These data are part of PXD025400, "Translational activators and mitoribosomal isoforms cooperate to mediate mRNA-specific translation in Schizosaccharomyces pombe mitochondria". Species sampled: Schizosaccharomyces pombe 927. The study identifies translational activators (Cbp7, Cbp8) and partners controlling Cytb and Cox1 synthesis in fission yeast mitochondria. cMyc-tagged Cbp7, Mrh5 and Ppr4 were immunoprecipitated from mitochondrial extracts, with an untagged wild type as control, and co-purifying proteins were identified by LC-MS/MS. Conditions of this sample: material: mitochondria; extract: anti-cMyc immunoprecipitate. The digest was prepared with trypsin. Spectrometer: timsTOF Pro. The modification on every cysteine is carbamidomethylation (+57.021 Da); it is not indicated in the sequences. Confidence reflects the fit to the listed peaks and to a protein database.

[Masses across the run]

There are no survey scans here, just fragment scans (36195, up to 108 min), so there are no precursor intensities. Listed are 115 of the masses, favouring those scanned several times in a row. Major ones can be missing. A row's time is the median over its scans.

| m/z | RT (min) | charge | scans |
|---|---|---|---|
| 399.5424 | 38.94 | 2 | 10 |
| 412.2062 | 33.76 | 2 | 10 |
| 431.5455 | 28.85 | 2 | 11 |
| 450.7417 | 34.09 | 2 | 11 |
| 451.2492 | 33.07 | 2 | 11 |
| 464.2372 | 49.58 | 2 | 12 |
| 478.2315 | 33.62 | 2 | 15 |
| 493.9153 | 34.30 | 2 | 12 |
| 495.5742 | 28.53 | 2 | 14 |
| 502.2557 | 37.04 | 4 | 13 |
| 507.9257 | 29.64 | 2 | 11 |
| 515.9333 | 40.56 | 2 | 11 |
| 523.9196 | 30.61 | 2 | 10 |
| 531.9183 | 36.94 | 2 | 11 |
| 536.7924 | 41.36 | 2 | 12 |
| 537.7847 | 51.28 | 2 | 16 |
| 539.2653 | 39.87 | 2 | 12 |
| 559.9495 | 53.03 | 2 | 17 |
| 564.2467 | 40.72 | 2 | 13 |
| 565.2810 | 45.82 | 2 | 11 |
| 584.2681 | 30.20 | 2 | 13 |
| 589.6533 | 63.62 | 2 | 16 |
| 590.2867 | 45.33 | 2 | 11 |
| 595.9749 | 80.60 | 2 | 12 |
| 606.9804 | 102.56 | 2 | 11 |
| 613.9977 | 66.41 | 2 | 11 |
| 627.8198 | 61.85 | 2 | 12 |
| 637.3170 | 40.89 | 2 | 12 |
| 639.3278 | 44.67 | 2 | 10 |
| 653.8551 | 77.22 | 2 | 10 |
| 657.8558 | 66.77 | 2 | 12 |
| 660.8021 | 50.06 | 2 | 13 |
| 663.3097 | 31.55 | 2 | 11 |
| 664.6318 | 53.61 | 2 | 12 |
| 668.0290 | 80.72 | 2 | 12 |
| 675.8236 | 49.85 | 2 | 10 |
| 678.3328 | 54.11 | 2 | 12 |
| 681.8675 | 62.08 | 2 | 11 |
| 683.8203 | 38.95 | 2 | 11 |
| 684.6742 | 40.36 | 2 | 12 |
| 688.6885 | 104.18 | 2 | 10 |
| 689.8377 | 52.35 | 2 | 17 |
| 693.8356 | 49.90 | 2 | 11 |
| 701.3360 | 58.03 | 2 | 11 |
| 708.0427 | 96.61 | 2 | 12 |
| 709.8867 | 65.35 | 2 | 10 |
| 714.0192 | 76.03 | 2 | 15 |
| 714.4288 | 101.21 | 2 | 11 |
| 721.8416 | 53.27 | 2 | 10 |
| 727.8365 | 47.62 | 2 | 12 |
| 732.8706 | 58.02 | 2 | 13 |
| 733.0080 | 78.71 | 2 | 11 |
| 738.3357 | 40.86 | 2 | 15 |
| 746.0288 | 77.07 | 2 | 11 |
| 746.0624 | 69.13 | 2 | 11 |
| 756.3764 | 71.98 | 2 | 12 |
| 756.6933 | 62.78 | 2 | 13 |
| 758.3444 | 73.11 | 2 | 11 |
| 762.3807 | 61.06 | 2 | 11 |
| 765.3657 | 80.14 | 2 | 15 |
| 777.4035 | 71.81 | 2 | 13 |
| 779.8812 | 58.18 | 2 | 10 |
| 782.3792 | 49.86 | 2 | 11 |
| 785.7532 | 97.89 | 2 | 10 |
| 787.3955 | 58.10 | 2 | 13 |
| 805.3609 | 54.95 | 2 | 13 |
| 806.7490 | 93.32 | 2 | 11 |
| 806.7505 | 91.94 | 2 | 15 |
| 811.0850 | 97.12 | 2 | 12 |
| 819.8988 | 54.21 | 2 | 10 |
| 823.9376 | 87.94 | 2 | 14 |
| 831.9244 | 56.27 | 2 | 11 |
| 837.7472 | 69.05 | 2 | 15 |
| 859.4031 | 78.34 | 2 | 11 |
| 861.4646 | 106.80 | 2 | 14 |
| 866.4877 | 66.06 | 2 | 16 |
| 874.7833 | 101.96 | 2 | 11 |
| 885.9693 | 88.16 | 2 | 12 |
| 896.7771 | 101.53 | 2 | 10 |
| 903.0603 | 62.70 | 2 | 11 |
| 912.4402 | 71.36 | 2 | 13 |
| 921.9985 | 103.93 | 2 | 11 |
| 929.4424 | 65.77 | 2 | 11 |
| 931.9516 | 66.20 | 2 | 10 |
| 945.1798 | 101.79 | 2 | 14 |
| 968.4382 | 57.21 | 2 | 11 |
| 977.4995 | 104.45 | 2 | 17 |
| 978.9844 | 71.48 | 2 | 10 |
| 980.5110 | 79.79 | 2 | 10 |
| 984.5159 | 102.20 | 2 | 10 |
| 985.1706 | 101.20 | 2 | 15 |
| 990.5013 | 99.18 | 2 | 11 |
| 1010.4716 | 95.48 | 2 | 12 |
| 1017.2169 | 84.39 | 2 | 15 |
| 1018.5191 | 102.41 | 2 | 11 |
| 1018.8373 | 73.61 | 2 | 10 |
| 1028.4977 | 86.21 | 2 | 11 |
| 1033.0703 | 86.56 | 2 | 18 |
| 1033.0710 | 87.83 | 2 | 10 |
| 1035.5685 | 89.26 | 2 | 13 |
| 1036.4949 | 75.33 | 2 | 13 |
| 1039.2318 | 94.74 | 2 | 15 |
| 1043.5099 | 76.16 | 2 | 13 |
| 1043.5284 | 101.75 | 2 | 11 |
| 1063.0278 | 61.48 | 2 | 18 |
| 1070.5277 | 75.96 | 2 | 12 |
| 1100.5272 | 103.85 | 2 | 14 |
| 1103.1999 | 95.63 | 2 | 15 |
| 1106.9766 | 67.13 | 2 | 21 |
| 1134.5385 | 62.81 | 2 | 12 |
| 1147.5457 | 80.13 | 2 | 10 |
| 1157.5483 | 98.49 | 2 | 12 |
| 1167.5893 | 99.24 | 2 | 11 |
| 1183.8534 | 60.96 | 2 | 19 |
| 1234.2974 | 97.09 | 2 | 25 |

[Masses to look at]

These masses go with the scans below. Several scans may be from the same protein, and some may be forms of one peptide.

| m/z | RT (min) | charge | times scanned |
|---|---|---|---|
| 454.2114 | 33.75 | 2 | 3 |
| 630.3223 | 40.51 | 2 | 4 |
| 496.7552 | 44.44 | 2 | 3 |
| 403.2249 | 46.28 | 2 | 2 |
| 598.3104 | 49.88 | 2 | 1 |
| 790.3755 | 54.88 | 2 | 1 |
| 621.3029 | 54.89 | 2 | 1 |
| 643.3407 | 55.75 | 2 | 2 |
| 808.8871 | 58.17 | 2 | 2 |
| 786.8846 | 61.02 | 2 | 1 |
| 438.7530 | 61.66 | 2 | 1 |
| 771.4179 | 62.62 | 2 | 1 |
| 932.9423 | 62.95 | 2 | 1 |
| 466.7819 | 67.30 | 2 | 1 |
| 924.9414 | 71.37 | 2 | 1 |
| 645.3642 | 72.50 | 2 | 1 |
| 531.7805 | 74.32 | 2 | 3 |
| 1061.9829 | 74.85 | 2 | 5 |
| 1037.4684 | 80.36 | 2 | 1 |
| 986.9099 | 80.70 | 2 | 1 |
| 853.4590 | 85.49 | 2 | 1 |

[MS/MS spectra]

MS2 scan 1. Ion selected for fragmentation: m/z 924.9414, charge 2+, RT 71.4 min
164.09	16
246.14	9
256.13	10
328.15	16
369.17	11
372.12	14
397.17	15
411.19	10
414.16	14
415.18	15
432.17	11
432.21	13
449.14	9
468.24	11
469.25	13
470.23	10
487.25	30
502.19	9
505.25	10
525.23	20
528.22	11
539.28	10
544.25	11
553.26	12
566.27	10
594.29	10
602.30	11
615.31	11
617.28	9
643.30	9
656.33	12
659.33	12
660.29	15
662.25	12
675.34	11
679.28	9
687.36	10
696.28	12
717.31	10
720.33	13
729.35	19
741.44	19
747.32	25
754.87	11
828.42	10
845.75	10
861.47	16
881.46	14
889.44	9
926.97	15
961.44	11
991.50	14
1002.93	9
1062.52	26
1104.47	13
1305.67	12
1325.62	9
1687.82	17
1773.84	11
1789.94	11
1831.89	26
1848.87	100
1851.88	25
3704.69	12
Fragment assignments: 328.15: b(3), 397.17: b(4)-H2O, 415.18: b(4), 470.23: y(4)-NH3, 487.25: y(4), 525.23: b(5)-H2O, 656.33: b(6), 1062.52: y(10), 1848.87: prec
Leading candidate: TPESQLMAFGSVNPNEK
Confidence: 0.90

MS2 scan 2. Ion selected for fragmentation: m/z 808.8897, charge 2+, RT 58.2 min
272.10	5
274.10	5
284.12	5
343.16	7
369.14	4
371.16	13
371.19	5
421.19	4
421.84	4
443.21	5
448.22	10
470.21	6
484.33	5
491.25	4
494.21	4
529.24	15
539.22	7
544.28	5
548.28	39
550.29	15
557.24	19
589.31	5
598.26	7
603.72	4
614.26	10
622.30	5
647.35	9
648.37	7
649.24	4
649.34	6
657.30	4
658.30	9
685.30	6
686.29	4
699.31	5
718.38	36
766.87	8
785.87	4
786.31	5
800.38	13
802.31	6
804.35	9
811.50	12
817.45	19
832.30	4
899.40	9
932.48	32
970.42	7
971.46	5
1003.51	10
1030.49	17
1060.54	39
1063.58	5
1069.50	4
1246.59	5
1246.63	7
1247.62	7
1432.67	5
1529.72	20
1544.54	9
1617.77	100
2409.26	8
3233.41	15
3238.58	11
Fragment assignments: 284.12: internal PGE, 343.16: a(4), 371.16: b(4), 470.21: internal PGEW, 529.24: a(5), 539.22: b(5)-H2O, 548.28: y(5), 557.24: b(5), 598.26: internal PGEWGA, 614.26: b(6), 647.35: y(6), 657.30: a(7), 685.30: b(7), 718.38: y(7), 800.38: prec-NH3++, 817.45: y(8), 899.40: b(9), 932.48: y(9), 970.42: b(10), 1003.51: y(10), 1060.54: y(11), 1069.50: b(11), 1246.63: y(12), 1432.67: y(14), 1529.72: y(15)
Leading candidate: SPGEWGADVAVGSTQR
Confidence: 0.99

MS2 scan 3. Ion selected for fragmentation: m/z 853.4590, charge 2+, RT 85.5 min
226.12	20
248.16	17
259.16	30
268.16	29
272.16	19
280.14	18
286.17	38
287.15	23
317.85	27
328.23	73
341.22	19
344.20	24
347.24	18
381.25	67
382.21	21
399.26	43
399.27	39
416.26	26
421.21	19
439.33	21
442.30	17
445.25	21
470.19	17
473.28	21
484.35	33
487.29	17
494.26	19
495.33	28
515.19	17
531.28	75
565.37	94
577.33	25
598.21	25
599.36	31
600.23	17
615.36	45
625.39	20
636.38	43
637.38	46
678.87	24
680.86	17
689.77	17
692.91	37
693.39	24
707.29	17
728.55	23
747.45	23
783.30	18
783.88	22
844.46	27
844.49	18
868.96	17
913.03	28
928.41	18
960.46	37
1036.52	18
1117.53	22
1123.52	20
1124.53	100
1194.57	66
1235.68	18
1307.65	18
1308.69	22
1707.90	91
Fragment assignments: 268.16: b(3)-H2O, 286.17: b(3), 381.25: b(4)-H2O, 399.26: b(4), 416.26: y(3), 531.28: y(4), 565.37: b(6)-H2O, 960.46: y(8), 1123.52: y(9), 1194.57: y(10), 1307.65: y(11)
Leading candidate: ALTILAYSDNLDLQR
Confidence: 0.99

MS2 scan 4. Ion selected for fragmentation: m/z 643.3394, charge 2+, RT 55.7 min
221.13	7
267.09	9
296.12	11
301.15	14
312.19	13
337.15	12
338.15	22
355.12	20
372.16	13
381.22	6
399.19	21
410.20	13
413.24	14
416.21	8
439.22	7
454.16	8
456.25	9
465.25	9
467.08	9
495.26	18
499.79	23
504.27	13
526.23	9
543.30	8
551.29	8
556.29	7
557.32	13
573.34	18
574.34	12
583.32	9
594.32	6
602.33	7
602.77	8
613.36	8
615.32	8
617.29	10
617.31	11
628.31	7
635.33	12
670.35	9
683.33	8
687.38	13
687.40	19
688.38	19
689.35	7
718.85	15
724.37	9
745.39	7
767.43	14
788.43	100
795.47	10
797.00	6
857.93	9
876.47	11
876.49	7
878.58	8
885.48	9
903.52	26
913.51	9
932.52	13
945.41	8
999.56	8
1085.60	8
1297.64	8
Fragment assignments: 456.25: y(4)-H2O, 499.79: y(9)++, 543.30: y(10)++, 573.34: y(5), 687.38: y(6), 788.43: y(7), 1085.60: y(10)
Leading candidate: AESPITNVEAVR
Confidence: 0.90

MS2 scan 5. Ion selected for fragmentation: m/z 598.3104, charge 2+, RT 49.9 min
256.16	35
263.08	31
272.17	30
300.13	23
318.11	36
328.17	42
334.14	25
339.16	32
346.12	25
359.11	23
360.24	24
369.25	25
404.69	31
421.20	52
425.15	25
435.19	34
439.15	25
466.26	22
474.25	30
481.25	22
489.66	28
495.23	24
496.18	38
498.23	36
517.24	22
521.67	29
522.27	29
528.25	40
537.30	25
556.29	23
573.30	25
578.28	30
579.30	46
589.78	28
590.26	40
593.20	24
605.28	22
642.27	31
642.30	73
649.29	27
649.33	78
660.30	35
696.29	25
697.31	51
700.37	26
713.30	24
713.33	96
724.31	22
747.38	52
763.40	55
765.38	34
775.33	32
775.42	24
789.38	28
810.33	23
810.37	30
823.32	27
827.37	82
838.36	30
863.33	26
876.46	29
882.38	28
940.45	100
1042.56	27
Fragment assignments: 256.16: b(3), 300.13: internal NAN, 369.25: b(4), 466.26: b(5)-NH3, 496.18: internal ANYM(ox), 528.25: y(4), 537.30: b(6)-NH3, 642.30: y(5), 649.33: y(6)-CH4SO, 696.29: y(6)-NH3, 713.33: y(6), 810.33: y(7)-NH3, 827.37: y(7), 940.45: y(8)
Leading candidate: AALLNANYM(ox)AK
Confidence: 0.99

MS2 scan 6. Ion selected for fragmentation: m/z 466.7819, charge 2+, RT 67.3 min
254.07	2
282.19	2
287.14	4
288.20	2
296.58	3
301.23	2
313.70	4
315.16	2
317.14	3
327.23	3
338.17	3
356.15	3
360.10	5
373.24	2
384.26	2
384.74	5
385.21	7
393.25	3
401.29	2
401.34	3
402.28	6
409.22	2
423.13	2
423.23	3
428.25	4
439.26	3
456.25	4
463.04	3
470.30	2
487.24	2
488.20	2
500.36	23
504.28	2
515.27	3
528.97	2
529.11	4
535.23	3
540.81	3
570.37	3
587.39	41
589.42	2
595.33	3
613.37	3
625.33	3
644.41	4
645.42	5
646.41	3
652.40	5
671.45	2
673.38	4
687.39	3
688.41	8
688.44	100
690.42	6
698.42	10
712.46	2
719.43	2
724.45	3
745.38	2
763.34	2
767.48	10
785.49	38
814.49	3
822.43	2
Fragment assignments: 288.20: y(2), 384.26: y(3)-NH3, 384.74: y(7)-NH3++, 393.25: y(7)++, 401.29: y(3), 500.36: y(4), 570.37: y(5)-NH3, 587.39: y(5), 688.44: y(6), 767.48: y(7)-H2O, 785.49: y(7)
Leading candidate: FPTSVLLR
Confidence: 0.99

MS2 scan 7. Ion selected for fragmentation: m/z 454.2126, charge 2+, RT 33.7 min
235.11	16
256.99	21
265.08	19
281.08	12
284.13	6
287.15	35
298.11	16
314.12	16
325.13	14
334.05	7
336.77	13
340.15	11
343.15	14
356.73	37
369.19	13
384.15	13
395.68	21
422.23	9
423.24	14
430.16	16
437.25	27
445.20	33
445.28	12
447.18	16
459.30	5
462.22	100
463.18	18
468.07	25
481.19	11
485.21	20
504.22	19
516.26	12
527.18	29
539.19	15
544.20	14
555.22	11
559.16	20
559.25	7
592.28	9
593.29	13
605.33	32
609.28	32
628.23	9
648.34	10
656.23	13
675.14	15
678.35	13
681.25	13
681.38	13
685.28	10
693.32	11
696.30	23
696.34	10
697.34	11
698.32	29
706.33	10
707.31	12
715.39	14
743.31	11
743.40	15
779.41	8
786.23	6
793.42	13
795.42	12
Fragment assignments: 340.15: y(6)-NH3++, 445.20: prec-H2O++, 462.22: y(4), 544.20: b(5)-NH3, 609.28: y(5), 743.31: b(7)-H2O
Leading candidate: NPSFDEAK
Confidence: 0.85

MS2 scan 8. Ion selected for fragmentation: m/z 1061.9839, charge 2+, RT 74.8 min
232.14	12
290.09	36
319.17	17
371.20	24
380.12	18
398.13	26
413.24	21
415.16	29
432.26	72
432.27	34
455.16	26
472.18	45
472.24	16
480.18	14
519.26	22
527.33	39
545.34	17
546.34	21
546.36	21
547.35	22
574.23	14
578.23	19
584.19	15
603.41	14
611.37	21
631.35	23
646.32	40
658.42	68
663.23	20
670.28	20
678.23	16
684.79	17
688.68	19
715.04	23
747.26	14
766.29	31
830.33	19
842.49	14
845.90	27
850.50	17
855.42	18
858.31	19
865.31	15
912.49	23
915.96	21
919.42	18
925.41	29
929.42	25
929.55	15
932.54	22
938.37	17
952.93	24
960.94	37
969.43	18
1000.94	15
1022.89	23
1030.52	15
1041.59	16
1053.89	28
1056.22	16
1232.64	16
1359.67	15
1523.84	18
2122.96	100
Fragment assignments: 232.14: y(2), 319.17: y(3), 398.13: b(4)-NH3, 415.16: b(4), 432.26: y(4), 455.16: b(5)-NH3, 472.18: b(5), 527.33: y(5)-H2O, 545.34: y(5), 584.19: b(6)-NH3, 658.42: y(6), 747.26: b(7)-NH3, 845.90: y(16)-H2O++, 929.55: y(9), 1359.67: y(13), 2122.96: prec
Leading candidate: DANNGEYEDGEGDVILLSGR
Confidence: 0.90

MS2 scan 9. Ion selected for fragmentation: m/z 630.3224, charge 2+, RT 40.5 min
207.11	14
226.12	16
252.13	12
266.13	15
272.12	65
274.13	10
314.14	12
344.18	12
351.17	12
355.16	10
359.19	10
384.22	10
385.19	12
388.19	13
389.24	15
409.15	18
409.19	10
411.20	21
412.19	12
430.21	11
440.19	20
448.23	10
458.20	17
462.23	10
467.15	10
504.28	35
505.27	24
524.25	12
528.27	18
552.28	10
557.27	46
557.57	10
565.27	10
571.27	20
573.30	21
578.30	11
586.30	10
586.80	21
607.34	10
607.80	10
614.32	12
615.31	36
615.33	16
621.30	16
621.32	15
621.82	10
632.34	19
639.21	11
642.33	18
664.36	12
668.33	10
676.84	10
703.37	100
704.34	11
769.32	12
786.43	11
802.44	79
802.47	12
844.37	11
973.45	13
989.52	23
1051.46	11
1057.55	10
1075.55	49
Fragment assignments: 272.12: b(3), 440.19: b(4)-H2O, 458.20: b(4), 504.28: y(4), 557.27: b(5), 578.30: y(10)-NH3++, 586.80: y(10)++, 614.32: y(5)-H2O, 615.31: y(5)-NH3, 621.32: prec-H2O++, 621.82: prec-NH3++, 632.34: y(5), 703.37: y(6), 802.44: y(7), 1057.55: y(9)-H2O, 1075.55: y(9)
Leading candidate: SPSWVAQTQQK
Confidence: 0.99

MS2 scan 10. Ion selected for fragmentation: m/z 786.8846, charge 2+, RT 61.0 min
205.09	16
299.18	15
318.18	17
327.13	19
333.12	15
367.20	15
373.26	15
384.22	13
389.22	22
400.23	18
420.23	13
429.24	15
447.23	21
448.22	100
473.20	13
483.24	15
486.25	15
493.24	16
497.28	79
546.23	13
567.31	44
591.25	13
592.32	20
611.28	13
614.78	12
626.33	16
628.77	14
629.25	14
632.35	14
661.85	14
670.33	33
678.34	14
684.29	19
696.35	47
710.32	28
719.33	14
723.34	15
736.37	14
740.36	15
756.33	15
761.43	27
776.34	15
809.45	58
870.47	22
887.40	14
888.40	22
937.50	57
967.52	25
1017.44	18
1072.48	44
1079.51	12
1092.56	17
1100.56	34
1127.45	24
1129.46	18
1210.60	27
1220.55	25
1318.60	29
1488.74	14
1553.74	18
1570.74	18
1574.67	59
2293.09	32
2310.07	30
Fragment assignments: 327.13: b(3)-H2O, 367.20: y(3), 473.20: b(4), 567.31: y(5), 670.33: y(11)-NH3++, 678.34: y(6)-H2O, 696.35: y(6), 809.45: y(7), 937.50: y(8), 1100.56: y(9), 1210.60: y(10)-H2O
Leading candidate: TDQQYQLESLGYK
Confidence: 0.99
Probably mixed in: AALVFGQM(ox)NEPPGAR (2+, m/z 787.39): 400.23: y(4), 497.28: y(5), 626.33: y(6), 887.40: y(8), 1072.48: y(10)

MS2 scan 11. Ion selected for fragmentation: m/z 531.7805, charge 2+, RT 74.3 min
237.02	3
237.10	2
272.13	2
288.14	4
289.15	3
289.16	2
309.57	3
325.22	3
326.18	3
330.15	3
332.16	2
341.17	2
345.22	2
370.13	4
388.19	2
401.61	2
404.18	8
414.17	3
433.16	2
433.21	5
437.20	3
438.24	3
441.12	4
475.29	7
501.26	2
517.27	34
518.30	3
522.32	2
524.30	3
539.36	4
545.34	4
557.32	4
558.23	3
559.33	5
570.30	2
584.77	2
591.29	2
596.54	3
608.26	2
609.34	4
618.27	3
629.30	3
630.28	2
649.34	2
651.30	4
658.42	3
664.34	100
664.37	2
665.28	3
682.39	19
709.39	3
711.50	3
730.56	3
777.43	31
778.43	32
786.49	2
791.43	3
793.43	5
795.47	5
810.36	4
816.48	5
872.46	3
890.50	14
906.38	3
Fragment assignments: 272.13: y(2)-NH3, 289.16: y(2), 404.18: y(3), 517.27: y(4), 664.34: y(5), 777.43: y(6), 890.50: y(7)
Leading candidate: GDLLFLDNR
Confidence: 0.99

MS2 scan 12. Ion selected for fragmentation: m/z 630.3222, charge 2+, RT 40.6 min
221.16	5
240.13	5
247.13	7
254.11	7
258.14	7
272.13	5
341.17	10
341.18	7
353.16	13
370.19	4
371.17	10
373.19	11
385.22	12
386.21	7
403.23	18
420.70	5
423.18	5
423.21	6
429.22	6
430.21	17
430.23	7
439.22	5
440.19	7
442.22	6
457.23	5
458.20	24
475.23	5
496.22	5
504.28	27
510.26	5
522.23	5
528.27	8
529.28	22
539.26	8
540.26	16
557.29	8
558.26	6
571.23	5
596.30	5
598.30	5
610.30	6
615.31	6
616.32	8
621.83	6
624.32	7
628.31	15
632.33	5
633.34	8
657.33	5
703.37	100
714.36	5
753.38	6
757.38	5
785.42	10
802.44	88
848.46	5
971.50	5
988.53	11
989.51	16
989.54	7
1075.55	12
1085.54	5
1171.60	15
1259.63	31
Same precursor as scan 9 and at about the same time. Shared peaks include that scan's b(3), b(4), y(4), y(5), y(6), y(7) and y(9).
Fragment assignments: 254.11: b(3)-H2O, 258.14: y(2)-NH3, 272.13: b(3), 353.16: internal PSW-H2O, 371.17: internal PSW, 373.19: internal SWV, 385.22: y(3)-H2O, 386.21: y(3)-NH3, 403.23: y(3), 430.21: a(4), 440.19: b(4)-H2O, 458.20: b(4), 504.28: y(4), 529.28: y(9)-H2O++, 539.26: b(5)-H2O, 610.30: b(6)-H2O, 615.31: y(5)-NH3, 628.31: b(6), 632.33: y(5), 703.37: y(6), 785.42: y(7)-NH3, 802.44: y(7), 971.50: y(8)-NH3, 988.53: y(8), 1075.55: y(9), 1259.63: prec
Leading candidate: SPSWVAQTQQK
Confidence: 0.99

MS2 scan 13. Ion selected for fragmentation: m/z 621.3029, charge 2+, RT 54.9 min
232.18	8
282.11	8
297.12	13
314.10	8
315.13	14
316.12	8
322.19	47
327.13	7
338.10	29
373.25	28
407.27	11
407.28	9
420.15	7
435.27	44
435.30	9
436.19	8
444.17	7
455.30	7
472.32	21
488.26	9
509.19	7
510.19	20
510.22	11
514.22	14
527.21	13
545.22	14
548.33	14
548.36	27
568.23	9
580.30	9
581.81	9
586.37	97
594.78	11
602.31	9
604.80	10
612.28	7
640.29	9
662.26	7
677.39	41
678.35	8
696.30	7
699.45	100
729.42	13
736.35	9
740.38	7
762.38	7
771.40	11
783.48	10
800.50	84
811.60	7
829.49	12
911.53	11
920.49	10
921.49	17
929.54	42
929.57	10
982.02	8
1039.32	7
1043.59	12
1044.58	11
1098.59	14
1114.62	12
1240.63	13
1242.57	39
Fragment assignments: 322.19: b(3), 407.28: a(4), 435.27: b(4), 548.36: b(5), 677.39: b(6), 920.49: b(8)
Leading candidate: ALHLIEQDTDS
Confidence: 0.99

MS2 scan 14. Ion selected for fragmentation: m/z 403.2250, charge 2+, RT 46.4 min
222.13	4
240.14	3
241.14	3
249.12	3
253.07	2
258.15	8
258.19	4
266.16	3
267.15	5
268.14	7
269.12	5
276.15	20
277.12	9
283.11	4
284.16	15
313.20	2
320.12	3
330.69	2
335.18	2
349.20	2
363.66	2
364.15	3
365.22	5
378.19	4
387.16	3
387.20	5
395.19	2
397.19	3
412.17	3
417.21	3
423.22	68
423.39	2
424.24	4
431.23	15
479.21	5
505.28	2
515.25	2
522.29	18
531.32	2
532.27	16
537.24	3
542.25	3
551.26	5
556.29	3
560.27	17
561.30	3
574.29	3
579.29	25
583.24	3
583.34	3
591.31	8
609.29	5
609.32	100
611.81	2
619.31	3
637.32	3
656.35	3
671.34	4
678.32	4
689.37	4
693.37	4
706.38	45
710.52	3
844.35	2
Fragment assignments: 249.12: internal FE-CO, 258.15: y(2)-H2O, 276.15: y(2), 277.12: internal FE, 284.16: b(3), 365.22: b(4)-H2O, 423.22: y(3), 431.23: internal PSVF, 522.29: y(4), 560.27: internal PSVFE, 591.31: y(5)-H2O, 609.32: y(5), 706.38: y(6)
Leading candidate: VPSVFEK
Confidence: 0.99

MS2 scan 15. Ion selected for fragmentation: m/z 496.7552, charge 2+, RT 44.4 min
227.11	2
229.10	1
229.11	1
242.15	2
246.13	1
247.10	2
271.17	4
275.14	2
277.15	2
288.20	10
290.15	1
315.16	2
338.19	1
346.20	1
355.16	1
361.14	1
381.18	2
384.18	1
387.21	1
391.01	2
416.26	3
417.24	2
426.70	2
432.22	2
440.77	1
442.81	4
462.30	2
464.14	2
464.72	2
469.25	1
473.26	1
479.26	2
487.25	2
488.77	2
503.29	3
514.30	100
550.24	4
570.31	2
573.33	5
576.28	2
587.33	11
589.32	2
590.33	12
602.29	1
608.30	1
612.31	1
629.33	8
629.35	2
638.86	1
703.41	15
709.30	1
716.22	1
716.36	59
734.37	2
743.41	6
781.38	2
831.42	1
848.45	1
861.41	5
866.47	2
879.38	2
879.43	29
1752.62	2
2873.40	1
Fragment assignments: 271.17: y(2)-NH3, 277.15: b(2), 288.20: y(2), 315.16: y(5)++, 514.30: y(4), 576.28: b(5), 612.31: y(5)-NH3, 629.33: y(5), 716.36: y(6), 861.41: y(7)-H2O, 879.43: y(7)
Leading candidate: IYSDPEIR
Confidence: 0.99

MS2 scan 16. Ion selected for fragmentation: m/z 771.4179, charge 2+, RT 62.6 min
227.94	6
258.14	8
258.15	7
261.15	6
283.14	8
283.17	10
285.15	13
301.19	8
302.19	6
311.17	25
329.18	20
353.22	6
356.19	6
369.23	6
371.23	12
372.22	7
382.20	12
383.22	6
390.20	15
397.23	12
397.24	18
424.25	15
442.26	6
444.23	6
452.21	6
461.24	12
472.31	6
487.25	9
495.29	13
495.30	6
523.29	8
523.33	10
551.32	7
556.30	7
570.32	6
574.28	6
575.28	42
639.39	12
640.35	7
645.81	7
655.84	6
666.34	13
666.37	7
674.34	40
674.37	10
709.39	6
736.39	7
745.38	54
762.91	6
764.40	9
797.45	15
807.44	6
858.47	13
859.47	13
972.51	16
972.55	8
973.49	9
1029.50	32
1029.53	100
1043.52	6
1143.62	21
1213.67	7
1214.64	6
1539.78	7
Fragment assignments: 261.15: y(2), 285.15: internal LGN, 301.19: a(4), 311.17: b(4)-H2O, 329.18: b(4), 356.19: internal ALGN, 371.23: internal SVAL, 382.20: b(5)-H2O, 390.20: y(3), 461.24: y(4), 495.29: b(6)-H2O, 570.32: b(7), 575.28: y(5), 674.34: y(6), 745.38: y(7), 762.91: prec-NH3++, 797.45: b(9), 858.47: y(8), 859.47: y(8) 13C, 972.51: y(9), 1029.53: y(10), 1213.67: y(12)
Leading candidate: AASVALGNLAVNAENK
Confidence: 0.99

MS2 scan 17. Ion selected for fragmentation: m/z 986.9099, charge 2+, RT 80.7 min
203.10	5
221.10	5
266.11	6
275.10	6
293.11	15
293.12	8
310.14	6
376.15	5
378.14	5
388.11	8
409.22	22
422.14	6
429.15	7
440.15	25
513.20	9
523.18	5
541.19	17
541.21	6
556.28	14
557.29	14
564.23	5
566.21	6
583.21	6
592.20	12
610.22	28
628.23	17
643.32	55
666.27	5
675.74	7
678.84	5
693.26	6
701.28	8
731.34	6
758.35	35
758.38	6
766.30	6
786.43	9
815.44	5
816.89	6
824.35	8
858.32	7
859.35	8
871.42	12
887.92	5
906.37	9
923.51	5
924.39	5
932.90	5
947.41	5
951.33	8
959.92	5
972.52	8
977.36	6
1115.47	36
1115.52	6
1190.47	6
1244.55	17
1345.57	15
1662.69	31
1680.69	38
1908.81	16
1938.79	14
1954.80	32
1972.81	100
Fragment assignments: 275.10: b(2)-H2O, 293.12: b(2), 409.22: y(3), 422.14: b(3)-H2O, 440.15: b(3), 513.20: a(4), 523.18: b(4)-H2O, 541.19: b(4), 556.28: y(4), 564.23: b(5)-CH4SO, 610.22: b(5)-H2O, 628.23: b(5), 643.32: y(5), 758.35: y(6), 858.32: b(7), 871.42: y(7), 1115.52: y(9), 1244.55: y(10), 1345.57: y(11), 1662.69: y(14)-H2O, 1680.69: y(14), 1972.81: prec
Leading candidate: YEM(ox)TSTEEDIDSFFSR
Confidence: 0.99

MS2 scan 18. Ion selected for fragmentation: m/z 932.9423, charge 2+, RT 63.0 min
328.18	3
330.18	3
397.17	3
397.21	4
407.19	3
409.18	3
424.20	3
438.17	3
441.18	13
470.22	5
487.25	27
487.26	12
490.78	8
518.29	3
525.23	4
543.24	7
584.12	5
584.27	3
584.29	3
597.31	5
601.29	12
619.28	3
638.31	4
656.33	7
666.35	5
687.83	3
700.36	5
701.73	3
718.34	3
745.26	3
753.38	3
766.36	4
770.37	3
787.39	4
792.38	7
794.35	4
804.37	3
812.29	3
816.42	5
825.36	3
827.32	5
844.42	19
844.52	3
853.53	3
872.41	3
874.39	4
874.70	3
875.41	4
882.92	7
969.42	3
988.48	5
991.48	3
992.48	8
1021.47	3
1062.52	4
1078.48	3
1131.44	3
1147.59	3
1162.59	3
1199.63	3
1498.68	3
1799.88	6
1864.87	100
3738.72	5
Compared with scan 1, this peptide measures about 16.00 Da heavier. The peaks in common include scan 1's b(6), y(4) and y(10).
Fragment assignments: 397.17: b(4)-H2O, 470.22: y(4)-NH3, 487.25: y(4), 525.23: b(5)-H2O, 543.24: b(5), 584.27: y(5)-NH3, 601.29: y(5), 638.31: b(6)-H2O, 656.33: b(6), 700.36: y(6), 770.37: y(7)-NH3, 787.39: y(7), 825.36: y(15)-NH3++, 844.42: y(8), 874.39: b(8), 991.48: y(9), 1021.47: b(9), 1062.52: y(10), 1078.48: b(10), 1864.87: prec
Leading candidate: TPESQLM(ox)AFGSVNPNEK
Confidence: 0.99

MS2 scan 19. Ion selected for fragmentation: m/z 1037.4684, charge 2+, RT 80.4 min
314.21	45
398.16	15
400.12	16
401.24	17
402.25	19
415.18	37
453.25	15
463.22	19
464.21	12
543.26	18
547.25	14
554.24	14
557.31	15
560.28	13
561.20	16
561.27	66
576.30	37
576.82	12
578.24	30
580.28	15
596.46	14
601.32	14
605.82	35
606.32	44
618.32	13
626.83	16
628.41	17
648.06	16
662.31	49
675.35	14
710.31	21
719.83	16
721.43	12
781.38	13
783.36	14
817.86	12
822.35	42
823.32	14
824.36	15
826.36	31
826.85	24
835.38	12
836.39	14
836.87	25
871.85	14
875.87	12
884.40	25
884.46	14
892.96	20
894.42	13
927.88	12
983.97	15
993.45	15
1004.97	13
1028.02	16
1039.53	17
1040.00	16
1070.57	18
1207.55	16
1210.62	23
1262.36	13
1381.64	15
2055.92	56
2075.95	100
Fragment assignments: 314.21: y(3), 401.24: y(4), 415.18: b(4), 464.21: internal YGDK, 543.26: y(5)-H2O, 561.27: y(5), 578.24: b(5), 662.31: y(6), 822.35: y(7), 871.85: b(15)-H2O++
Leading candidate: LDDAYGDKNLFCTCSPVV
Confidence: 0.90

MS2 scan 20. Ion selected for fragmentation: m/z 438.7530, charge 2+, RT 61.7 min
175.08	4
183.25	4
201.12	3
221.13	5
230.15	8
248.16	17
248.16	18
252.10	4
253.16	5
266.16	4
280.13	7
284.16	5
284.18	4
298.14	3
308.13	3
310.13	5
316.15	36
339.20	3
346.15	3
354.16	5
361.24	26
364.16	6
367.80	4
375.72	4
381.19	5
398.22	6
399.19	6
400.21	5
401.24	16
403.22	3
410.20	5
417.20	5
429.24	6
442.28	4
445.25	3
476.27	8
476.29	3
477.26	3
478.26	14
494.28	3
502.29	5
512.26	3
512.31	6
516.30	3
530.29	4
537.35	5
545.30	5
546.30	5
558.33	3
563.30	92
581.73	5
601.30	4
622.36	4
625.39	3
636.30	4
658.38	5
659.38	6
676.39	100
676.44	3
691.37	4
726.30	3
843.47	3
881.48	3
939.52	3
Fragment assignments: 230.15: y(2)-H2O, 248.16: y(2), 298.14: internal ISD-H2O, 316.15: internal ISD, 361.24: y(3), 401.24: b(4), 417.20: internal SDLT, 429.24: internal IISD, 476.27: y(4), 545.30: y(5)-H2O, 563.30: y(5), 658.38: y(6)-H2O, 676.39: y(6)
Leading candidate: SIISDLTK
Confidence: 0.90

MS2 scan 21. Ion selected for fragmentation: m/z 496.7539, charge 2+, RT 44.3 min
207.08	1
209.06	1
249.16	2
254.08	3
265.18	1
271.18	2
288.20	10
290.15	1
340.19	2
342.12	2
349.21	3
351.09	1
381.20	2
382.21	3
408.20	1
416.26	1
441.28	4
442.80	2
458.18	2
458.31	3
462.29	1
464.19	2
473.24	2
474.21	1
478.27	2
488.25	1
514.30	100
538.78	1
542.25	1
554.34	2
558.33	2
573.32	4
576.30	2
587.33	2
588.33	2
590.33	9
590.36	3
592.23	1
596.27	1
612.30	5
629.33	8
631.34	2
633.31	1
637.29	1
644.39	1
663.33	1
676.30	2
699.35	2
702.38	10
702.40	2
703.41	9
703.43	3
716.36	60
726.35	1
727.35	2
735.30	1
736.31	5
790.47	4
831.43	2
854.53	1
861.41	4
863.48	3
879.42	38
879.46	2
Same precursor as scan 15 and at about the same time. The peaks in common include that scan's y(2), y(4), y(5), y(6) and y(7).
Fragment assignments: 249.16: a(2), 271.18: y(2)-NH3, 288.20: y(2), 340.19: internal PEI, 514.30: y(4), 612.30: y(5)-NH3, 629.33: y(5), 716.36: y(6), 861.41: y(7)-H2O, 879.42: y(7)
Leading candidate: IYSDPEIR
Confidence: 0.99

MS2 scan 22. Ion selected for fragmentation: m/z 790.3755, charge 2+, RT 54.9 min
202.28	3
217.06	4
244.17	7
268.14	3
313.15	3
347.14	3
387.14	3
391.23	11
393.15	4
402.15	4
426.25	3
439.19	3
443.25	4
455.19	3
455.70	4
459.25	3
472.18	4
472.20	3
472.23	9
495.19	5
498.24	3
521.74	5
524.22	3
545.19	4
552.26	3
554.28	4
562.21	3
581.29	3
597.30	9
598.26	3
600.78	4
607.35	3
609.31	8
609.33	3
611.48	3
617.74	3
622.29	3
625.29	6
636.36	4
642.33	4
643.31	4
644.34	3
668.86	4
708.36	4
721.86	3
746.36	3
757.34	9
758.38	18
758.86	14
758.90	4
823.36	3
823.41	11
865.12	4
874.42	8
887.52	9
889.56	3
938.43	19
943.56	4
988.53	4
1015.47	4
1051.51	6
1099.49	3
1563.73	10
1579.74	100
Fragment assignments: 244.17: y(2), 391.23: y(3), 521.74: b(10)++, 609.31: y(5), 625.29: b(6)-NH3, 757.34: b(7), 758.38: prec-CH4SO++, 938.43: y(8), 1051.51: y(9), 1579.74: prec
Leading candidate: GDNNKIDDVAM(ox)FPK
Confidence: 0.99

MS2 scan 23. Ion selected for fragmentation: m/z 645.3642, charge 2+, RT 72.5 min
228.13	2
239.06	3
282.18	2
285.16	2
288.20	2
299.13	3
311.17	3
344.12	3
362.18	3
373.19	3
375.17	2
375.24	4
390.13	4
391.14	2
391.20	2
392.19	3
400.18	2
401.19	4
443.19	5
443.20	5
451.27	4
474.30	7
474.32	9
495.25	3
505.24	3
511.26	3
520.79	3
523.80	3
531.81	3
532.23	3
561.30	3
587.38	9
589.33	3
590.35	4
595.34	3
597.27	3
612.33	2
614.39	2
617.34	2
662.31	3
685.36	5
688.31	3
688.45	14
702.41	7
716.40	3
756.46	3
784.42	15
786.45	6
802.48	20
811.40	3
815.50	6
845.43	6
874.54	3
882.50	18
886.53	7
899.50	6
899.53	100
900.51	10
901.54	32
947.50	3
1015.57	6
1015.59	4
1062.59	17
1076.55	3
Fragment assignments: 228.13: b(2), 288.20: y(2), 373.19: b(3)-H2O, 375.17: internal YPN, 391.20: b(3), 474.30: y(4), 531.81: y(9)++, 587.38: y(5), 612.33: internal PNTLSV, 688.45: y(6), 802.48: y(7), 882.50: y(8)-NH3, 899.53: y(8), 1062.59: y(9)
Leading candidate: NIYPNTLSVLR
Confidence: 0.99

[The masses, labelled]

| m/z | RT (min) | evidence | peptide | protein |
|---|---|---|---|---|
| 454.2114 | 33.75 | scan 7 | NPSFDEAK | sec11 |
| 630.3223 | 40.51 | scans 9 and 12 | SPSWVAQTQQK | SPAPB8E5.10 |
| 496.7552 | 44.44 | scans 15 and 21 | IYSDPEIR | SPAPB8E5.10 |
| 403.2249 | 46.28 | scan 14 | VPSVFEK | sec11 |
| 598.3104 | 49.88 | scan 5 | AALLNANYM(ox)AK | gcv2 |
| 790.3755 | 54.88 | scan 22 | GDNNKIDDVAM(ox)FPK | sec11 |
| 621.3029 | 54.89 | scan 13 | ALHLIEQDTDS | vac8 |
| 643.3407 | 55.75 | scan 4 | AESPITNVEAVR | met26 |
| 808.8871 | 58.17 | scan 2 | SPGEWGADVAVGSTQR | gcv2 |
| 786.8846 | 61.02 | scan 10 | TDQQYQLESLGYK | gcv2 |
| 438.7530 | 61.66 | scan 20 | SIISDLTK | mrp15 |
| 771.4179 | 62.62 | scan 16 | AASVALGNLAVNAENK | vac8 |
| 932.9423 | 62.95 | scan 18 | TPESQLM(ox)AFGSVNPNEK | gcv2 |
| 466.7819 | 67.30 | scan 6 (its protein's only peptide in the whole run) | FPTSVLLR | ire1 (rests on one peptide) |
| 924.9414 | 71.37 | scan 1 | TPESQLMAFGSVNPNEK | gcv2 |
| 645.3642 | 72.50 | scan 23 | NIYPNTLSVLR | gcv2 |
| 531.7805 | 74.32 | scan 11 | GDLLFLDNR | sec11 |
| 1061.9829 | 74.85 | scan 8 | DANNGEYEDGEGDVILLSGR | vac8 |
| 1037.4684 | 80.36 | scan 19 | LDDAYGDKNLFCTCSPVV | gcv2 |
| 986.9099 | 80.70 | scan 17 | YEM(ox)TSTEEDIDSFFSR | mrp15 |
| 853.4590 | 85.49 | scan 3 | ALTILAYSDNLDLQR | vac8 |

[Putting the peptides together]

- Scans 1, 2, 5, 10, 18, 19 and 23: 6 peptides of Putative glycine dehydrogenase (decarboxylating), mitochondrial (gcv2, Q09785). These scans cover residues 73-85, 101-117, 238-248, 320-335, 858-868 and 1014-1031 of its 1031 residues.
- Scans 3, 8, 13 and 16: 4 peptides of Vacuolar protein 8 (vac8, O43028). These scans cover residues 51-65, 104-119 and 520-550 of its 550 residues.
- Scans 7, 11, 14 and 22: 4 peptides of Signal peptidase complex catalytic subunit sec11 (sec11, O74323). These scans cover residues 55-78 and 122-135 of its 189 residues.
- Scans 9, 12, 15 and 21: 2 peptides of Uncharacterized protein PB8E5.10 (SPAPB8E5.10, Q9C0X5). These scans cover residues 43-50 and 52-62 of its 73 residues.
- Scans 17 and 20: 2 peptides of Large ribosomal subunit protein mL57 (mrp15, Q9Y7Z7). These scans cover residues 42-57 and 192-199 of its 210 residues.